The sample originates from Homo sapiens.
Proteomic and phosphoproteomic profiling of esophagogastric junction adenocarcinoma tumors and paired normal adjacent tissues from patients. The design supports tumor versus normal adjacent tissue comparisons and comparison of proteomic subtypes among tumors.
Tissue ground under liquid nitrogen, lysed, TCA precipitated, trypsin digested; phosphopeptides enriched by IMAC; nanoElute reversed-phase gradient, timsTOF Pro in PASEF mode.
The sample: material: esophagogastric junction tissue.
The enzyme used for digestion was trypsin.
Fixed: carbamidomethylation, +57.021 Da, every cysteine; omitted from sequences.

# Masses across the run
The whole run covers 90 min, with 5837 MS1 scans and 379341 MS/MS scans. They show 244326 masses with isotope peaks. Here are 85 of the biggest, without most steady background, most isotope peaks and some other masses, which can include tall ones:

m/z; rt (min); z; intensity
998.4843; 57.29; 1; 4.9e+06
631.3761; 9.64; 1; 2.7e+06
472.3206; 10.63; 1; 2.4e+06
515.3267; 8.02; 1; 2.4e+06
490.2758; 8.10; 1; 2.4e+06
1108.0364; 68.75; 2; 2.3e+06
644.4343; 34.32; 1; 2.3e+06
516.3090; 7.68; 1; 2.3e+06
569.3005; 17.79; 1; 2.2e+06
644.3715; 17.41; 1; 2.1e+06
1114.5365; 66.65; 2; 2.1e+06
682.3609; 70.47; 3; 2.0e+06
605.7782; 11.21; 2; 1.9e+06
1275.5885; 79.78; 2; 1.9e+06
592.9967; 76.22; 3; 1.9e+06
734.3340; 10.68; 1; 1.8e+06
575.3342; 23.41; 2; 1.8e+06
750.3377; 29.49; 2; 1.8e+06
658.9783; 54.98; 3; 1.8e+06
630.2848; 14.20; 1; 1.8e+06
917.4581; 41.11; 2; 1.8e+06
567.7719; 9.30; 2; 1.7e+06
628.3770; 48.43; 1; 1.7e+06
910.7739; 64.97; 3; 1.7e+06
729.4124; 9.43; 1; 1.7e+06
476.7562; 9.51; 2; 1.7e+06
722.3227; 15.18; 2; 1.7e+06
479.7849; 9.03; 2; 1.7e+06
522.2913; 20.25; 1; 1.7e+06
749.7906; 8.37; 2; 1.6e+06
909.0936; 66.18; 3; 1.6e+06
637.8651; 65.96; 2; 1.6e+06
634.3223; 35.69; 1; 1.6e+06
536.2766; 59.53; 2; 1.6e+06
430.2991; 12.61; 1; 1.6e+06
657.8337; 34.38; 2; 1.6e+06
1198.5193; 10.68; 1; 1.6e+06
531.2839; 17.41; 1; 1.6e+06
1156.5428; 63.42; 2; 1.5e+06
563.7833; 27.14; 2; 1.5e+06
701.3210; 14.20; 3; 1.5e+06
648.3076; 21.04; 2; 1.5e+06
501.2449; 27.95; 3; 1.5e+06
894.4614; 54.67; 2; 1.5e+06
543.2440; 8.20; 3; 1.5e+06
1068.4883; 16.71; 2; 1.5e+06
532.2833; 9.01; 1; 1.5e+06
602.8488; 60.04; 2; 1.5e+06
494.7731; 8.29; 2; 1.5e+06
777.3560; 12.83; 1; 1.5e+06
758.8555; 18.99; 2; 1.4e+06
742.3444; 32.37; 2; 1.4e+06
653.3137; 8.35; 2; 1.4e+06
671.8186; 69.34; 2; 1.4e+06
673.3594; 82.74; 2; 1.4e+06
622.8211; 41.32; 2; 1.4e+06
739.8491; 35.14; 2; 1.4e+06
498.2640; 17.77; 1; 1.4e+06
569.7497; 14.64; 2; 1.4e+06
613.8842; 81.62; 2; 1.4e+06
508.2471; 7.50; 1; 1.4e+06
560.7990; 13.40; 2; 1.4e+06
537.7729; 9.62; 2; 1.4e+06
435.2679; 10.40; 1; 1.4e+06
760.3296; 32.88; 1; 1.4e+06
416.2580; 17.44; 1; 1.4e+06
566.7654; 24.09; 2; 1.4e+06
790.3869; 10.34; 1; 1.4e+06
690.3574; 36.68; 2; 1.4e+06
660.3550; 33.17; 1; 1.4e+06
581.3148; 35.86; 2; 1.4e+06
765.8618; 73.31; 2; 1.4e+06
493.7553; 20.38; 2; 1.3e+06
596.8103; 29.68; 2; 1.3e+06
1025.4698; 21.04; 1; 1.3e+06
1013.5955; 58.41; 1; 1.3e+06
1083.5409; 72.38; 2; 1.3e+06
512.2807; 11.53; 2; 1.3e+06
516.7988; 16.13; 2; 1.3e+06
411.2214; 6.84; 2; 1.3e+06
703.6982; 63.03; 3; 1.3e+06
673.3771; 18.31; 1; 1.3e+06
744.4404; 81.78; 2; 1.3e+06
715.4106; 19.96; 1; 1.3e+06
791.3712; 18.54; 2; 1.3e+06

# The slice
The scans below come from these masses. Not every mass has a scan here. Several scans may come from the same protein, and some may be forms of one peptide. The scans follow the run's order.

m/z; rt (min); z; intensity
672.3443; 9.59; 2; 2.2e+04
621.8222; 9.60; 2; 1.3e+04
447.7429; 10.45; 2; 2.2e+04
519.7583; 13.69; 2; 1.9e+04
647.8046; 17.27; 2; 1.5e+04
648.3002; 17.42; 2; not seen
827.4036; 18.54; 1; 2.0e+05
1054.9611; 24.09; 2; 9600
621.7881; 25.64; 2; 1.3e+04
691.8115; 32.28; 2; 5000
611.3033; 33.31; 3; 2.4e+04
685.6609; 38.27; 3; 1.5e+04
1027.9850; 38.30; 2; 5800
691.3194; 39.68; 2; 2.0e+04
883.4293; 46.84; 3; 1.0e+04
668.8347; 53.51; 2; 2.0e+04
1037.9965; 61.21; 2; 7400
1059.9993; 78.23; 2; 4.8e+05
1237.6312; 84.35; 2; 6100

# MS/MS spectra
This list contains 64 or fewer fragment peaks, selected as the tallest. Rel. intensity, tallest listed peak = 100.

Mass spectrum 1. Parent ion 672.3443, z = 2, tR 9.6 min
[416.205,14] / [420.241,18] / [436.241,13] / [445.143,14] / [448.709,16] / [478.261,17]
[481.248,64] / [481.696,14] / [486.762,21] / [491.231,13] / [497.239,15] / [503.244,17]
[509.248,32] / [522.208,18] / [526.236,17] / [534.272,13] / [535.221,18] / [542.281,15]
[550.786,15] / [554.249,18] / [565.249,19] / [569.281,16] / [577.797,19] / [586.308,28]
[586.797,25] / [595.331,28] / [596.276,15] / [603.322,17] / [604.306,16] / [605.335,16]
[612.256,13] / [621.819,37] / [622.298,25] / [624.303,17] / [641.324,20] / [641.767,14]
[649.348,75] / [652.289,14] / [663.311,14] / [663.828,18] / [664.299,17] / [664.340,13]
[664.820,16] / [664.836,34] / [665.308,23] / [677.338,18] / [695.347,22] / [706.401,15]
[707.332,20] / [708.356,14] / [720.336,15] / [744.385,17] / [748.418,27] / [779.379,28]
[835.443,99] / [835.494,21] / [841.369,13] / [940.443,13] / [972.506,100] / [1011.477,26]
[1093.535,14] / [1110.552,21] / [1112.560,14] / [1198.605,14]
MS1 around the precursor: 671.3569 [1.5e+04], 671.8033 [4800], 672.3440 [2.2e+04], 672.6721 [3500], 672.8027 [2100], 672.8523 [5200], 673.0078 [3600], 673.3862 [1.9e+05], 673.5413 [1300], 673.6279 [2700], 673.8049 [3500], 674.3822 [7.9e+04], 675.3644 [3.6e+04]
Possible identities:
* TAAQHSVTGSAVSK (99%)
Identified fragments:
* 481.25 = a5
* 486.76 = y10^2+
* 491.23 = b5-H2O
* 497.24 = b11-H2O^2+
* 509.25 = b5
* 542.28 = y11-NH3^2+
* 550.79 = y11^2+
* 577.80 = y12-NH3^2+
* 586.31 = y12^2+
* 596.28 = b6
* 621.82 = y13^2+
* 649.35 = y7
* 663.83 = p-NH3^2+
* 677.34 = b7-H2O
* 695.35 = b7
* 748.42 = y8
* 779.38 = b8-NH3
* 835.44 = y9
* 940.44 = b10
* 972.51 = y10
* 1011.48 = b11
* 1093.54 = b12-NH3
* 1110.55 = b12

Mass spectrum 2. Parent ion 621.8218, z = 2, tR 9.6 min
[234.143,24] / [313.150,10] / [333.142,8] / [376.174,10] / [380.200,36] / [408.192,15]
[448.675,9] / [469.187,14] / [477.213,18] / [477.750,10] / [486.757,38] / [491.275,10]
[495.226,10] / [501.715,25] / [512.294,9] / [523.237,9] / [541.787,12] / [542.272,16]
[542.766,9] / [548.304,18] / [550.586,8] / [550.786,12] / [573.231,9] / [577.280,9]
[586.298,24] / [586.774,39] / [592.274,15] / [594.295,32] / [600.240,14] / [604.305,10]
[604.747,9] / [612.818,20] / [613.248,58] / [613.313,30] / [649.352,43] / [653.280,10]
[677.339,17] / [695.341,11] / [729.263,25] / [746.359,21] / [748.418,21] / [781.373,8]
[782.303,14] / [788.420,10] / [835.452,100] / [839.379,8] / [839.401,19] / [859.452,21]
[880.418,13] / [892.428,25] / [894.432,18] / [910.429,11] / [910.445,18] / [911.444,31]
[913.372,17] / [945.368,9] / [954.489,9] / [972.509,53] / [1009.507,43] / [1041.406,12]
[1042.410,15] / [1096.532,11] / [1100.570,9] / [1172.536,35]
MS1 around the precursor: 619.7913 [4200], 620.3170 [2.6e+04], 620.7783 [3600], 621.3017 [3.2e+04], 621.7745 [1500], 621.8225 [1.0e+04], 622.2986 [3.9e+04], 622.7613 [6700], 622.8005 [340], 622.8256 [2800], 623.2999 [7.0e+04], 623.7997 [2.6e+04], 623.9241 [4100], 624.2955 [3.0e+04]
Compared with scan 1, this peptide measures about 101.04 Da lighter. Shared peaks include scan 1's y7, y8, y9, y10, y10^2+, y11^2+ and y12^2+. Moved by the same mass: that scan's b5 to 408.19 (b4 here), b6 to 495.23 (b5 here), b7 to 594.30 (b6 here), b10 to 839.40 (b9 here), b11 to 910.45 (b10 here).
Possible identities:
* AAQHSVTGSAVSK (99%)
Identified fragments:
* 234.14 = y2
* 380.20 = a4
* 408.19 = b4
* 477.21 = b5-H2O
* 477.75 = y10-H2O^2+
* 486.76 = y10^2+
* 491.28 = y5
* 495.23 = b5
* 541.79 = y11-H2O^2+
* 542.27 = y11-NH3^2+
* 548.30 = y6
* 550.79 = y11^2+
* 577.28 = b6-NH3
* 586.30 = y12^2+
* 594.30 = b6
* 612.82 = p-H2O^2+
* 613.31 = p-NH3^2+
* 649.35 = y7
* 677.34 = b7-H2O
* 695.34 = b7
* 748.42 = y8
* 835.45 = y9
* 839.40 = b9
* 892.43 = b10-H2O
* 910.45 = b10
* 954.49 = y10-H2O
* 972.51 = y10
* 1009.51 = b11
* 1096.53 = b12
* 1100.57 = y11

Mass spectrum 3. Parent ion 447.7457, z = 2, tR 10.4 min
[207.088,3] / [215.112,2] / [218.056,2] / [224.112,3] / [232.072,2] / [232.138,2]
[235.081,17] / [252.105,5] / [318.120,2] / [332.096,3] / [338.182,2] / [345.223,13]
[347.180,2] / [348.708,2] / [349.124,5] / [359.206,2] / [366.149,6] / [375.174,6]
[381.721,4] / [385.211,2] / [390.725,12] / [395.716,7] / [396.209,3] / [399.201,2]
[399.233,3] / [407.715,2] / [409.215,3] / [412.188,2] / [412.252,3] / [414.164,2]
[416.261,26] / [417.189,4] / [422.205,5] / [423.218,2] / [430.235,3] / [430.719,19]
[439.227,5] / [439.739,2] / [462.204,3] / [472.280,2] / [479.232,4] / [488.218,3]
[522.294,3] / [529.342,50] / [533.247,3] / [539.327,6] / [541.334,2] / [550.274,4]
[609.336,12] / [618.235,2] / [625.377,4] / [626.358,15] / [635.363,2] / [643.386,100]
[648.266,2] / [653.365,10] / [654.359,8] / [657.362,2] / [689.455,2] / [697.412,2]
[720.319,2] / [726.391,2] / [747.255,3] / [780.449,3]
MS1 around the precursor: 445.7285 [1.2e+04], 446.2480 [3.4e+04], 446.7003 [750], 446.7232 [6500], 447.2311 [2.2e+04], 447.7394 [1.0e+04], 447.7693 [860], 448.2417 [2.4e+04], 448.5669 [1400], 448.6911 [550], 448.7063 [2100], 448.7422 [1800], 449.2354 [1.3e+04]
Possible identities:
* NHNLALGR (99%)
Identified fragments:
* 215.11 = y2-NH3
* 224.11 = a2
* 232.14 = y2
* 235.08 = b2-NH3
* 252.11 = b2
* 345.22 = y3
* 349.12 = b3-NH3
* 366.15 = b3
* 390.73 = y7^2+
* 399.23 = y4-NH3
* 412.25 = int(NLAL)
* 416.26 = y4
* 439.23 = p-NH3^2+
* 462.20 = b4-NH3
* 479.23 = b4
* 529.34 = y5
* 533.25 = b5-NH3
* 550.27 = b5
* 626.36 = y6-NH3
* 643.39 = y6
* 780.45 = y7

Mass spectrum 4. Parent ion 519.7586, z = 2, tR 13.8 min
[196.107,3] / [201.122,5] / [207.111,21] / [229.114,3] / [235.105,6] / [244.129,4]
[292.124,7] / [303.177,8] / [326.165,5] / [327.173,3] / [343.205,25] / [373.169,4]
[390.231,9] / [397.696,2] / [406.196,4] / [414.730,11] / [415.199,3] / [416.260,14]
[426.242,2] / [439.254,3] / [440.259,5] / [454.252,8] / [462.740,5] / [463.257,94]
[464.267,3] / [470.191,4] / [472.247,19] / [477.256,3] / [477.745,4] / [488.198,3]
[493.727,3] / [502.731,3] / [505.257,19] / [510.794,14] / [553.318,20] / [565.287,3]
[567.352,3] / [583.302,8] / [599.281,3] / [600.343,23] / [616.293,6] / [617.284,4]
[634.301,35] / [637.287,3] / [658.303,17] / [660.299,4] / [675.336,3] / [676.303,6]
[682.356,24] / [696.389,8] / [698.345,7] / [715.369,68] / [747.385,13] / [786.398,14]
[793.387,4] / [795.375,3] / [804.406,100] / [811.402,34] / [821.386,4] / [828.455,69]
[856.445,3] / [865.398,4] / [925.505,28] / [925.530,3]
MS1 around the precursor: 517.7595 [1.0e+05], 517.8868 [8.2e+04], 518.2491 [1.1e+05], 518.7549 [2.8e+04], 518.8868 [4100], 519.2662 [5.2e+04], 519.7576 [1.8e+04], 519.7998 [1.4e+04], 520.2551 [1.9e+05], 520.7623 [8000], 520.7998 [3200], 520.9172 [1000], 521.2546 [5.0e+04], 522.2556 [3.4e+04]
Possible identities:
* SFGIEDKDK (99%)
Identified fragments:
* 207.11 = a2
* 235.11 = b2
* 244.13 = y2-H2O
* 292.12 = b3
* 373.17 = int(EDK)
* 390.23 = y3
* 488.20 = int(EDKD)
* 505.26 = y4
* 616.29 = y5-H2O
* 617.28 = y5-NH3
* 634.30 = y5
* 747.39 = y6
* 786.40 = y7-H2O
* 804.41 = y7
Likely co-fragmented peptide: DIEEHLQR, 2+, precursor 520.26. Ions: y2 303.18, y3 416.26, y4 553.32, y5 682.36, y6 811.40, b7 865.40

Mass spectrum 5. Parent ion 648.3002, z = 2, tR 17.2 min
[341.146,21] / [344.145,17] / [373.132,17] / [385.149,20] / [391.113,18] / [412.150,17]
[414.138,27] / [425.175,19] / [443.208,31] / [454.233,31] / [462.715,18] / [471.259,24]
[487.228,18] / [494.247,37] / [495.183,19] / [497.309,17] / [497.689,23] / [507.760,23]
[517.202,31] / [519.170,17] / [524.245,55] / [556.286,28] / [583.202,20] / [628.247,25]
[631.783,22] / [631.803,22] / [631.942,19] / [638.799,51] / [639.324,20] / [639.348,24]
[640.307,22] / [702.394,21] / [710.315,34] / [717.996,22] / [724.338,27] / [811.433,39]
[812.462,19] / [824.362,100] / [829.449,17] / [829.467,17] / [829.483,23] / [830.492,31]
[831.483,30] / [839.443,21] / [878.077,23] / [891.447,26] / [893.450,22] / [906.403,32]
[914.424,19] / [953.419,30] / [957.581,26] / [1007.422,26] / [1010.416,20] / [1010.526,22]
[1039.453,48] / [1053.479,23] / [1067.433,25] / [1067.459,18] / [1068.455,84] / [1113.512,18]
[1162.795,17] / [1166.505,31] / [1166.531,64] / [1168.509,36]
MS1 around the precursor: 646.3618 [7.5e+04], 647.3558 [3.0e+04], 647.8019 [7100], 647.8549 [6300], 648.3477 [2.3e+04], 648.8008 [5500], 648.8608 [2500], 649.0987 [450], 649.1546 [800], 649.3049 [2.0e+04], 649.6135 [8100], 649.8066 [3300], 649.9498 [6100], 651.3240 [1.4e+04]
Possible identities:
* KVNENWYEGR via the M+1 peak (35%)
* KVN(deam)ENWYEGR (5%)
Identified fragments, taking the likeliest candidate:
* 454.23 = b4-NH3
* 471.26 = b4
* 524.25 = y4
* 638.80 = p-H2O^2+
* 710.32 = y5
* 824.36 = y6
* 953.42 = y7
* 1067.46 = y8
* 1068.46 = y8 isotope
* 1166.53 = y9

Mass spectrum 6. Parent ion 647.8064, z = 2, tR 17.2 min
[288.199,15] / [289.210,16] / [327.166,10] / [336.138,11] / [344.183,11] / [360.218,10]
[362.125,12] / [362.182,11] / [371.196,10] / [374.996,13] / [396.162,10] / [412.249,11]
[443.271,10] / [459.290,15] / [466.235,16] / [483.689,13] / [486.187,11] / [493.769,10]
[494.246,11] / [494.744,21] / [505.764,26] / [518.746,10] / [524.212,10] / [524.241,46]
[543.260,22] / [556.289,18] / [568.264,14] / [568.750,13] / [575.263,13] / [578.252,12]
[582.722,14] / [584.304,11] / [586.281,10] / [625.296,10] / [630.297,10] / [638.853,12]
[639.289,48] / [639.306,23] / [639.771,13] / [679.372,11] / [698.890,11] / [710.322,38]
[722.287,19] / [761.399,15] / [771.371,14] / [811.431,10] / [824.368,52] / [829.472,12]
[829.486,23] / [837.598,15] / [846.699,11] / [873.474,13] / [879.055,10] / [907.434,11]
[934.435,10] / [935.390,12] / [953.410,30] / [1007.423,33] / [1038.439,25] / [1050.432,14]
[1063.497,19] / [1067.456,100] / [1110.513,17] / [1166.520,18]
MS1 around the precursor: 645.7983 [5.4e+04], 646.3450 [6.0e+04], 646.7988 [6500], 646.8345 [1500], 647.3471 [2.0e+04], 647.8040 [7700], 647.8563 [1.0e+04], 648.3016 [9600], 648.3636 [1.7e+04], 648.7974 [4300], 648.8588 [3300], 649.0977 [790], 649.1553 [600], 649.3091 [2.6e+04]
Possible identities:
* KVNENWYEGR (99%)
Identified fragments:
* 524.24 = y4
* 568.26 = b5-NH3
* 575.26 = y9-NH3^2+
* 639.31 = p-NH3^2+
* 710.32 = y5
* 771.37 = b6
* 824.37 = y6
* 934.44 = b7
* 935.39 = y7-H2O
* 953.41 = y7
* 1050.43 = y8-NH3
* 1063.50 = b8
* 1067.46 = y8
* 1166.52 = y9

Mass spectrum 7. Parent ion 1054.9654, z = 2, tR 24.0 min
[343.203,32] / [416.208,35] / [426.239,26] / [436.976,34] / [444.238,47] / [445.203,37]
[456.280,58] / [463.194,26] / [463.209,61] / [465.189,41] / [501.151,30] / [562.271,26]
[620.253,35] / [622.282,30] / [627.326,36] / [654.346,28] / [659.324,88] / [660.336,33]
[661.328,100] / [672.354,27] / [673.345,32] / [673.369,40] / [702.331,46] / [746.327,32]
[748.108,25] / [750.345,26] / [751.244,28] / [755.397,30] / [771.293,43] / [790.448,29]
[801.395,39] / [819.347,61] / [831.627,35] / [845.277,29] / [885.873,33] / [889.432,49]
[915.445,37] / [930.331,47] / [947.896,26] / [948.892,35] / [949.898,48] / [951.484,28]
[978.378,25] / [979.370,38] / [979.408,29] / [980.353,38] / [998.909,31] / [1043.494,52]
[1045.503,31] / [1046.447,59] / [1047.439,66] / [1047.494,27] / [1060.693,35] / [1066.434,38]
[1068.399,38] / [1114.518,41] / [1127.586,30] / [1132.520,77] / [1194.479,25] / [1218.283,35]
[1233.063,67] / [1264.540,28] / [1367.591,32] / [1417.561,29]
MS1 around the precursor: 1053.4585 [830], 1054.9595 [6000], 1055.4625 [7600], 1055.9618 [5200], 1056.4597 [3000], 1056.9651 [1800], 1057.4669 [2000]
Possible identities:
* ITQLTDENQSCCPVCQR (99%)
Identified fragments:
* 343.20 = b3
* 456.28 = b4
* 463.21 = y3
* 562.27 = y4
* 654.35 = b6-H2O
* 659.32 = y5
* 672.35 = b6
* 801.40 = b7
* 819.35 = y6
* 915.45 = b8
* 947.90 = y15^2+
* 979.41 = y7
* 1043.49 = b9
* 1046.45 = p-NH3^2+
* 1066.43 = y8
* 1194.48 = y9

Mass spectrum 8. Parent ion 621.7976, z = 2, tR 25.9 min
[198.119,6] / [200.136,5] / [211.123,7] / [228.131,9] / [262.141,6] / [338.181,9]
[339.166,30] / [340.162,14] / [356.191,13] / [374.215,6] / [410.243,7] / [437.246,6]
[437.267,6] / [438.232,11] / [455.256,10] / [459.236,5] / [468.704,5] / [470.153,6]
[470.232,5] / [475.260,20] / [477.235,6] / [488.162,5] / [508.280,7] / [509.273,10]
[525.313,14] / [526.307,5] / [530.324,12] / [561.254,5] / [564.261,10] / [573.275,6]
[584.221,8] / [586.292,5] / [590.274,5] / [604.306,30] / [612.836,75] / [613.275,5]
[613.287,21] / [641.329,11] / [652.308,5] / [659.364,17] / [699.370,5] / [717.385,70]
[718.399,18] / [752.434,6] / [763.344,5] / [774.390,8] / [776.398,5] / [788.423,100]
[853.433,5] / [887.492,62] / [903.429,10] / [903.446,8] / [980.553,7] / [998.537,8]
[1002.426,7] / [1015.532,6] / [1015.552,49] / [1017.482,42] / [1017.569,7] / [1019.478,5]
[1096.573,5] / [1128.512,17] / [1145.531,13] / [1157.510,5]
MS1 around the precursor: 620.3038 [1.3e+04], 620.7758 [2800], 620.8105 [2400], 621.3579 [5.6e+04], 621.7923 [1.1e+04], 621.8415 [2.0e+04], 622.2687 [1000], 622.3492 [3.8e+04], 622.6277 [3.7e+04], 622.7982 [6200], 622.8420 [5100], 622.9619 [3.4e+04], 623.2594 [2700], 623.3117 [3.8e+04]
Possible identities:
* PQNEDELELR (99%)
Identified fragments:
* 198.12 = a2
* 340.16 = b3
* 530.32 = y4
* 564.26 = y9-H2O^2+
* 573.28 = y9^2+
* 584.22 = b5
* 613.29 = p-NH3^2+
* 659.36 = y5
* 774.39 = y6
* 903.45 = y7
* 1017.48 = y8
* 1128.51 = y9-NH3
* 1145.53 = y9

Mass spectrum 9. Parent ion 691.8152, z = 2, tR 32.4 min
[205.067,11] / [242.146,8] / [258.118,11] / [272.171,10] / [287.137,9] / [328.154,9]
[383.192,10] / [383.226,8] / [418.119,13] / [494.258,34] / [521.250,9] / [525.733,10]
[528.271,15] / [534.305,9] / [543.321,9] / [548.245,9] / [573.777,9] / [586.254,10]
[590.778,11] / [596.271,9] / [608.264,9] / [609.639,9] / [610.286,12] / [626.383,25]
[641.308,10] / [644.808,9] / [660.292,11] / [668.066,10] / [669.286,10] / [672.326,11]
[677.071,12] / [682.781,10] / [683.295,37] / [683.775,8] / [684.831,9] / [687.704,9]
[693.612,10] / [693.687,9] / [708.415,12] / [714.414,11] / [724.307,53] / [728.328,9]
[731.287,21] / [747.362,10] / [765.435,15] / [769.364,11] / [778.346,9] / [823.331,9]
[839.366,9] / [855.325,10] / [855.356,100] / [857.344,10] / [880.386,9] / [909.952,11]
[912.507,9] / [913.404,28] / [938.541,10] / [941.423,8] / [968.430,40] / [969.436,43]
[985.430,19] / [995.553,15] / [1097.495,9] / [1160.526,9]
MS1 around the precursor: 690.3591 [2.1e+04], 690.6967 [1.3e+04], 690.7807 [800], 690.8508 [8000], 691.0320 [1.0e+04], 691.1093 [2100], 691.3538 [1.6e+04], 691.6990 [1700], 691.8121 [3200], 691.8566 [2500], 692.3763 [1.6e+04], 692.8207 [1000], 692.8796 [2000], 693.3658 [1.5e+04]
Possible identities:
* TANQLMN(deam)DFAEK (75%)
Identified fragments:
* 287.14 = b3
* 494.26 = y4
* 528.27 = b5
* 641.31 = b6-H2O
* 683.30 = p-NH3^2+
* 724.31 = y6
* 855.36 = y7
* 968.43 = y8
* 969.44 = y8 isotope

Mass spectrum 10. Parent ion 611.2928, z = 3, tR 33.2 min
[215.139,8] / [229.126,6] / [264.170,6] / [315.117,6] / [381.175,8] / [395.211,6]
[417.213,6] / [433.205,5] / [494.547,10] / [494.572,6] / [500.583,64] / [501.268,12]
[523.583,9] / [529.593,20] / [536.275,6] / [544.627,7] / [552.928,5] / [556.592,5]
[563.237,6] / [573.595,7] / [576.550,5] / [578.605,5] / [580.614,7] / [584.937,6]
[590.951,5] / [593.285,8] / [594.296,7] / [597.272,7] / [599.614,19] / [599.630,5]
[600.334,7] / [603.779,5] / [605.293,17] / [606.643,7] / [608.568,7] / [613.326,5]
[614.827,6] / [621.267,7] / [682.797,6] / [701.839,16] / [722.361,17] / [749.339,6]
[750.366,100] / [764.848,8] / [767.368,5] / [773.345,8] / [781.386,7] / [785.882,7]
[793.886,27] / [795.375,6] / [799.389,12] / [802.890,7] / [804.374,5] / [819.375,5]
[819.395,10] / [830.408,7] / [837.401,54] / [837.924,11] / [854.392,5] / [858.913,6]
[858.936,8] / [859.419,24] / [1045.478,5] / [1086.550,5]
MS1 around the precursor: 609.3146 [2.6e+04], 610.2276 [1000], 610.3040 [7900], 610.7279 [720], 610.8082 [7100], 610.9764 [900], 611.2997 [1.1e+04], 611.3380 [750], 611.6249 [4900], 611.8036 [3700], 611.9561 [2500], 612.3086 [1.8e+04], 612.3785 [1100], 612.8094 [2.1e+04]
Possible identities:
* GTSSPNTSQIHWTPYR (99%)
Identified fragments:
* 529.59 = y13^3+
* 536.28 = y4
* 594.30 = y9^2+
* 605.29 = p-H2O^3+
* 701.84 = y11^2+
* 722.36 = y5
* 750.37 = y12^2+
* 793.89 = y13^2+
* 837.40 = y14^2+
* 859.42 = y6

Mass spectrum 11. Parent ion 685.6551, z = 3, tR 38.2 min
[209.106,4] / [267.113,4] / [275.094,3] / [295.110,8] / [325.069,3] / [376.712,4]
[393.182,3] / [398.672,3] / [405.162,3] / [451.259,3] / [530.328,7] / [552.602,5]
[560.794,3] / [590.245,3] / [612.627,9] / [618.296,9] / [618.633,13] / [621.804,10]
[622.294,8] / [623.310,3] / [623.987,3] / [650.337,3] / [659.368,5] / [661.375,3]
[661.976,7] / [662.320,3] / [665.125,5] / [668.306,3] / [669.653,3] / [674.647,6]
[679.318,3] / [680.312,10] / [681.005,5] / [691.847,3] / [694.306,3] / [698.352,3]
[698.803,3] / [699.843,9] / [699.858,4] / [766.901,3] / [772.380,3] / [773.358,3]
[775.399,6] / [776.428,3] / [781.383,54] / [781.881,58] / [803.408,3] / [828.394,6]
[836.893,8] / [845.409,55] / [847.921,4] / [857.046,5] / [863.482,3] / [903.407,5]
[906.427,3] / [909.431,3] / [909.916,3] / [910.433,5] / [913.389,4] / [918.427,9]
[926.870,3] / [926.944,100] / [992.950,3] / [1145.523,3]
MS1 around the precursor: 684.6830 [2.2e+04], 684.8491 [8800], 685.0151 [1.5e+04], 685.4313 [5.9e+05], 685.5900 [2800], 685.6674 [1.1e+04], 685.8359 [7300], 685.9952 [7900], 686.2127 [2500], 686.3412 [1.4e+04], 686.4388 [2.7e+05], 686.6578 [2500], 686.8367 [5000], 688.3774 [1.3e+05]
Against scan 8, the neutral mass is about 812.36 Da heavier. The peaks in common include that scan's y4, y5 and y9.
Possible identities:
* AMYQYRPQNEDELELR (99%)
Identified fragments:
* 295.11 = int(MY)
* 398.67 = b6-NH3^2+
* 530.33 = y4
* 618.30 = y14^3+
* 618.63 = y14^3+ isotope
* 621.80 = y10^2+
* 659.37 = y5
* 661.98 = y15^3+
* 698.80 = b11^2+
* 699.86 = y11^2+
* 772.38 = y12-H2O^2+
* 781.38 = y12^2+
* 781.88 = y12^2+ isotope
* 836.89 = y13-NH3^2+
* 845.41 = y13^2+
* 910.43 = b7
* 918.43 = y14-NH3^2+
* 926.94 = y14^2+
* 1145.52 = y9

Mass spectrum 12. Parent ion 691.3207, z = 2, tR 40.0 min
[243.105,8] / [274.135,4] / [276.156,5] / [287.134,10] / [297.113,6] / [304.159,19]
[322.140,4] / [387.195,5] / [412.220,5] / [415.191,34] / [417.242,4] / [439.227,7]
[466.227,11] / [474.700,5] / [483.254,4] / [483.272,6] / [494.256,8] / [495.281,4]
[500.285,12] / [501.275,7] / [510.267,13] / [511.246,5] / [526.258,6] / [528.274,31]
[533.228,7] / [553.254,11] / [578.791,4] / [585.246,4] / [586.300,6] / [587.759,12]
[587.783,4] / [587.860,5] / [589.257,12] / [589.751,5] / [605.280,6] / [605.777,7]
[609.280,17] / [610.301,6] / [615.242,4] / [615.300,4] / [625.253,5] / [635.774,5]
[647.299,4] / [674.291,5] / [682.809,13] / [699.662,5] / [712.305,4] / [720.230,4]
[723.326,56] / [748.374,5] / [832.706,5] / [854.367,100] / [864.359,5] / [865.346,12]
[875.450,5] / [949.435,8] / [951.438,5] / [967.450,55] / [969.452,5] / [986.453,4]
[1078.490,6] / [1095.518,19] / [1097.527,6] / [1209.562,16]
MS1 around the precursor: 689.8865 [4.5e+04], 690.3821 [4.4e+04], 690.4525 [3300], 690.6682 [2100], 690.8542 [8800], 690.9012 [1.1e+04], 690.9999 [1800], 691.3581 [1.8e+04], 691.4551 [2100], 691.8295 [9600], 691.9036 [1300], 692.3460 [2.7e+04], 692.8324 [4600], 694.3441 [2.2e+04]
Possible identities:
* TANQLMNDFAEK (99%)
Identified fragments:
* 276.16 = y2
* 287.13 = b3
* 387.20 = a4
* 415.19 = b4
* 494.26 = y4
* 510.27 = b5-H2O
* 511.25 = b5-NH3
* 528.27 = b5
* 605.28 = y10^2+
* 605.78 = y10^2+ isotope
* 609.28 = y5
* 682.81 = p-NH3^2+
* 723.33 = y6
* 854.37 = y7
* 949.44 = y8-H2O
* 967.45 = y8
* 1078.49 = y9-NH3
* 1095.52 = y9
* 1209.56 = y10

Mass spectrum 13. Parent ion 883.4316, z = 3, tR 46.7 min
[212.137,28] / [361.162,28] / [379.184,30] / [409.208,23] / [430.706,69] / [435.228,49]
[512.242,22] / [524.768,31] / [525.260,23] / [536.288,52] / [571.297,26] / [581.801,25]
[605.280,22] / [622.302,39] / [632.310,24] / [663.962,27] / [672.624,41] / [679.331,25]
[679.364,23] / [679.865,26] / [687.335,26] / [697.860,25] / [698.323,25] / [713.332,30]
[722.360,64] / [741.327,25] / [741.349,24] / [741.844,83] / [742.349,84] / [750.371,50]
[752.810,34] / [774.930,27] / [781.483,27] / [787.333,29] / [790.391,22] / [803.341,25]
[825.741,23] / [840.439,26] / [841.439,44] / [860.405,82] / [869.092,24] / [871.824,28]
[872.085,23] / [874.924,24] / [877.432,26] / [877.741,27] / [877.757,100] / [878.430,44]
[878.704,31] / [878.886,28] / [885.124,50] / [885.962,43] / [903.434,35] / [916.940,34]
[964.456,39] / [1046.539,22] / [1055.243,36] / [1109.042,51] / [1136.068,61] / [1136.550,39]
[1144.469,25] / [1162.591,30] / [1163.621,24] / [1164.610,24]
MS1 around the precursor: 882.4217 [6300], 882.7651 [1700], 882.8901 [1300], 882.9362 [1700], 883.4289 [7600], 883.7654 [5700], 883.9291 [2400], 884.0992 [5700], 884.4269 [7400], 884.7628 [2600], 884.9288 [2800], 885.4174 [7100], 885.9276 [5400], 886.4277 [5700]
Compared with scan 10, this peptide measures about 816.42 Da heavier. The peaks in common include scan 10's y4, y5 and y12^2+.
Possible identities:
* GPSHPLDLGTSSPNTSQIHWTPYR (60%)
Identified fragments:
* 361.16 = b4-H2O
* 409.21 = b8^2+
* 435.23 = y3
* 536.29 = y4
* 571.30 = b6-H2O
* 722.36 = y5
* 750.37 = y12^2+
* 877.43 = p-H2O^3+
* 877.76 = p-NH3^3+
* 964.46 = y17-NH3^2+

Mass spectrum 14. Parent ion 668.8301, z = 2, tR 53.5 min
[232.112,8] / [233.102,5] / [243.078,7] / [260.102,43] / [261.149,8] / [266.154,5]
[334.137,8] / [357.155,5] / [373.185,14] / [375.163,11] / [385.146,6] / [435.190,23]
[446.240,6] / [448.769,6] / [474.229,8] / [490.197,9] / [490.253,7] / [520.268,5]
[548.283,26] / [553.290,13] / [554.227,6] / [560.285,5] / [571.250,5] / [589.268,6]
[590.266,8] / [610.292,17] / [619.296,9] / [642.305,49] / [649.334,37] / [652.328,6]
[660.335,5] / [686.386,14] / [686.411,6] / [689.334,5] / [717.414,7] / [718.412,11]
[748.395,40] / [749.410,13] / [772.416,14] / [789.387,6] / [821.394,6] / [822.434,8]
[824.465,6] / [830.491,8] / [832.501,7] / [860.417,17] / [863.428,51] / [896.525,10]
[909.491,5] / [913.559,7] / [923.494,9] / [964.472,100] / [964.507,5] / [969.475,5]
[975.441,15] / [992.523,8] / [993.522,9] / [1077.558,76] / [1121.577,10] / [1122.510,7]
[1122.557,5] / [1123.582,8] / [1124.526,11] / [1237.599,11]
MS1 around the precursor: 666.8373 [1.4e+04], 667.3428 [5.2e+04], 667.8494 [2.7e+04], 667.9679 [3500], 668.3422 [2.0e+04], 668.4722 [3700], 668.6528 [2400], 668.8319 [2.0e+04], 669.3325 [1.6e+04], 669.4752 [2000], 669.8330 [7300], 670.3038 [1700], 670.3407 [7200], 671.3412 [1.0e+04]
Possible identities:
* VCLTDVTIMER (99%)
Identified fragments:
* 232.11 = a2
* 260.10 = b2
* 373.19 = b3
* 446.24 = a4
* 474.23 = b4
* 490.20 = int(CLTD)
* 548.28 = y4
* 571.25 = b5-H2O
* 589.27 = b5
* 610.29 = y10-H2O^2+
* 619.30 = y10^2+
* 649.33 = y5
* 748.40 = y6
* 789.39 = b7
* 863.43 = y7
* 964.47 = y8
* 1077.56 = y9
* 1237.60 = y10

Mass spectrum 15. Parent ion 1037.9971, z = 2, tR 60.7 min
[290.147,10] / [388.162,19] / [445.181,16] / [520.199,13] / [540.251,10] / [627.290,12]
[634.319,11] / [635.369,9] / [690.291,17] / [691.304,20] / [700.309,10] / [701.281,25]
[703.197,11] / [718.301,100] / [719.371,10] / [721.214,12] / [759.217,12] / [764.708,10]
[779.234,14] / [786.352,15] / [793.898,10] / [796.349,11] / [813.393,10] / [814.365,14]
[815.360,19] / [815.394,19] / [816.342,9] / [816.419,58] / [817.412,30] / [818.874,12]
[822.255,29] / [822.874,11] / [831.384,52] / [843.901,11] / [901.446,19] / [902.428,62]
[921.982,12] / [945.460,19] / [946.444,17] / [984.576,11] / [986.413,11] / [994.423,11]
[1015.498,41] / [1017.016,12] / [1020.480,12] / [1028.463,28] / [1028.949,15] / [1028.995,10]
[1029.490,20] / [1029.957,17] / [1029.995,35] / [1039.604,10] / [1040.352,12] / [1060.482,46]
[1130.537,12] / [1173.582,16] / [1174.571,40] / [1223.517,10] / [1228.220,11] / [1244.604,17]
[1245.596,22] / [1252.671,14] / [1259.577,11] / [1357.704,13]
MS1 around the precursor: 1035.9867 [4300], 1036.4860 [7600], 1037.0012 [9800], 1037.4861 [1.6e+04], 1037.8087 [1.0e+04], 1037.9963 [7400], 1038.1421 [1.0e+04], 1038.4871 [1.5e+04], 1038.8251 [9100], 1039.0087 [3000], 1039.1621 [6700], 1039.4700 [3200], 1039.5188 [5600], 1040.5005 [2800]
Possible identities:
* CLNCGIIALDEPTTNLDR (99%)
Identified fragments:
* 290.15 = y2
* 388.16 = b3
* 701.28 = b6-NH3
* 718.30 = b6
* 719.37 = y6
* 814.37 = b7-NH3
* 816.42 = y7
* 831.38 = b7
* 901.45 = y16^2+
* 902.43 = b8
* 945.46 = y8
* 1015.50 = b9
* 1029.00 = p-H2O^2+
* 1029.49 = p-NH3^2+
* 1030.00 = p-NH3^2+ isotope
* 1060.48 = y9
* 1130.54 = b10
* 1173.58 = y10
* 1244.60 = y11
* 1245.60 = y11 isotope
* 1259.58 = b11
* 1357.70 = y12

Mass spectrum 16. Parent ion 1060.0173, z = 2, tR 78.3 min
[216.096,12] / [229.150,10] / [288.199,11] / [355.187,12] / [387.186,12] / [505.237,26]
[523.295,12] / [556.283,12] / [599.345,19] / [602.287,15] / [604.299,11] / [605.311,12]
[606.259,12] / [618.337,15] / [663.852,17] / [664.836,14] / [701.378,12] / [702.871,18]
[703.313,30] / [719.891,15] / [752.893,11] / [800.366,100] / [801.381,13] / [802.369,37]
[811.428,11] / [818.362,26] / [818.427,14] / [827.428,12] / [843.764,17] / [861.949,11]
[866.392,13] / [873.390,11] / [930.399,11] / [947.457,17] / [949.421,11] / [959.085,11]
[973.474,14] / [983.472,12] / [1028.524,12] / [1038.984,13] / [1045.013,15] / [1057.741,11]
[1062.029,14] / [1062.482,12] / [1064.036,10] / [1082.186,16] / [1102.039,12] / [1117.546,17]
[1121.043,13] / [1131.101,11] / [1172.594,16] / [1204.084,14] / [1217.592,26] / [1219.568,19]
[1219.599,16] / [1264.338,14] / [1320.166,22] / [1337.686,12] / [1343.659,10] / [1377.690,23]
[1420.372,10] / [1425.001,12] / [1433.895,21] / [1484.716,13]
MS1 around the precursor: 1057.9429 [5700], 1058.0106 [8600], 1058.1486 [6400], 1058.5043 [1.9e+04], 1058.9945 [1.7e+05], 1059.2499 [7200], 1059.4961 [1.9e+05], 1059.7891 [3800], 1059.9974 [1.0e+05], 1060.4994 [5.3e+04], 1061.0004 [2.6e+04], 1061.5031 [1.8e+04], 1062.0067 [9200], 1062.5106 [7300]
Possible identities:
* TLMSAEANLAGLFPPN(deam)GMQR (50%)
* TLMSAEANLAGLFPPNGMQ(deam)R (5%)
Identified fragments, taking the likeliest candidate:
* 606.26 = y5
* 703.31 = y6
* 800.37 = y7
* 818.36 = b8
* 930.40 = y8-NH3
* 1117.55 = y10
* 1172.59 = b12

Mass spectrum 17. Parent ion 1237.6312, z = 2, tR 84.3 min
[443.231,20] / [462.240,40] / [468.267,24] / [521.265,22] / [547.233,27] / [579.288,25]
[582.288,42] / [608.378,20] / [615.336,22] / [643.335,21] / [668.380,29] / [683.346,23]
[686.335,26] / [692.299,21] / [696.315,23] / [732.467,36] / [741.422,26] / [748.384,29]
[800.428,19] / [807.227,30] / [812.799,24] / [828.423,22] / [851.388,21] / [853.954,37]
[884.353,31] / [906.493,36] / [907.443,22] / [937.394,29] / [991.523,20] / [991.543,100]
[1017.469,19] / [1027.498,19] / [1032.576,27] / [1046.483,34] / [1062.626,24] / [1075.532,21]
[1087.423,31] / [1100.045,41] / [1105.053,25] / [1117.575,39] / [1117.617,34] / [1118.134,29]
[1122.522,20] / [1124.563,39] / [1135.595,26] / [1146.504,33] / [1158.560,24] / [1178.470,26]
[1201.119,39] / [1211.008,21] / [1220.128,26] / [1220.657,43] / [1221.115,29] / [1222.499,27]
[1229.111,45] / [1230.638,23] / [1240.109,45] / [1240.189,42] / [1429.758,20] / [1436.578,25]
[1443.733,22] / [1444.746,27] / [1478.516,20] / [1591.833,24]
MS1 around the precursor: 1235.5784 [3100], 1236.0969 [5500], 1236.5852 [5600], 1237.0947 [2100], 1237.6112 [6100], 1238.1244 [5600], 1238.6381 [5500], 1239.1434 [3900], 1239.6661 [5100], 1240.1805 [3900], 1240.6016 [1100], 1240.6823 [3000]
Possible identities: no confident match

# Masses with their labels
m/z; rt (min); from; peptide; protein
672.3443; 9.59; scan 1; TAAQHSVTGSAVSK; PICALM
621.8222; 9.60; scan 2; AAQHSVTGSAVSK; PICALM
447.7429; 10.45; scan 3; NHNLALGR; RAD50
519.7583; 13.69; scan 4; SFGIEDKDK; RAD50
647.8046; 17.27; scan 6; KVNENWYEGR; SORBS3
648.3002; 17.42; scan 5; KVNENWYEGR via the M+1 peak (only a guess); SORBS3, if the peptide is right
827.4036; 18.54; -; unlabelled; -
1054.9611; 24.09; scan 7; ITQLTDENQSCCPVCQR; RAD50
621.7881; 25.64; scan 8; PQNEDELELR; SORBS3
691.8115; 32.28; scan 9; TANQLMN(deam)DFAEK (uncertain); RAD50, if the peptide is right
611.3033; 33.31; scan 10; GTSSPNTSQIHWTPYR; SORBS3
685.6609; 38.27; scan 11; AMYQYRPQNEDELELR; SORBS3
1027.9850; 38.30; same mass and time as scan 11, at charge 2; AMYQYRPQNEDELELR; SORBS3
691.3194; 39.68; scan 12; TANQLMNDFAEK; RAD50
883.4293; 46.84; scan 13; GPSHPLDLGTSSPNTSQIHWTPYR (uncertain); SORBS3, if the peptide is right
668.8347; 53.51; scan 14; VCLTDVTIMER; RAD50
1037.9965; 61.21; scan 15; CLNCGIIALDEPTTNLDR; RAD50
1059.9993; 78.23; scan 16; TLMSAEANLAGLFPPN(deam)GMQR (uncertain); ACP2, if the peptide is right
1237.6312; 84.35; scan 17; unlabelled; -

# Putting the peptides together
- Scans 1 and 2: 2 peptides of Phosphatidylinositol-binding clathrin assembly protein (PICALM, Q13492). These scans cover residues 11-24 of its 652 residues.
- Scans 3, 4, 7, 12, 14 and 15: 6 peptides of DNA repair protein RAD50 (RAD50, Q92878). These scans cover residues 14-22, 410-421, 670-686, 787-797, 1070-1077 and 1222-1239 of its 1312 residues. Scan 9 may belong here too.
- Scans 6, 8, 10 and 11: 4 peptides of Vinexin (SORBS3, O60504). These scans cover residues 486-495 and 603-634 of its 671 residues. Scans 5 and 13 may belong here too.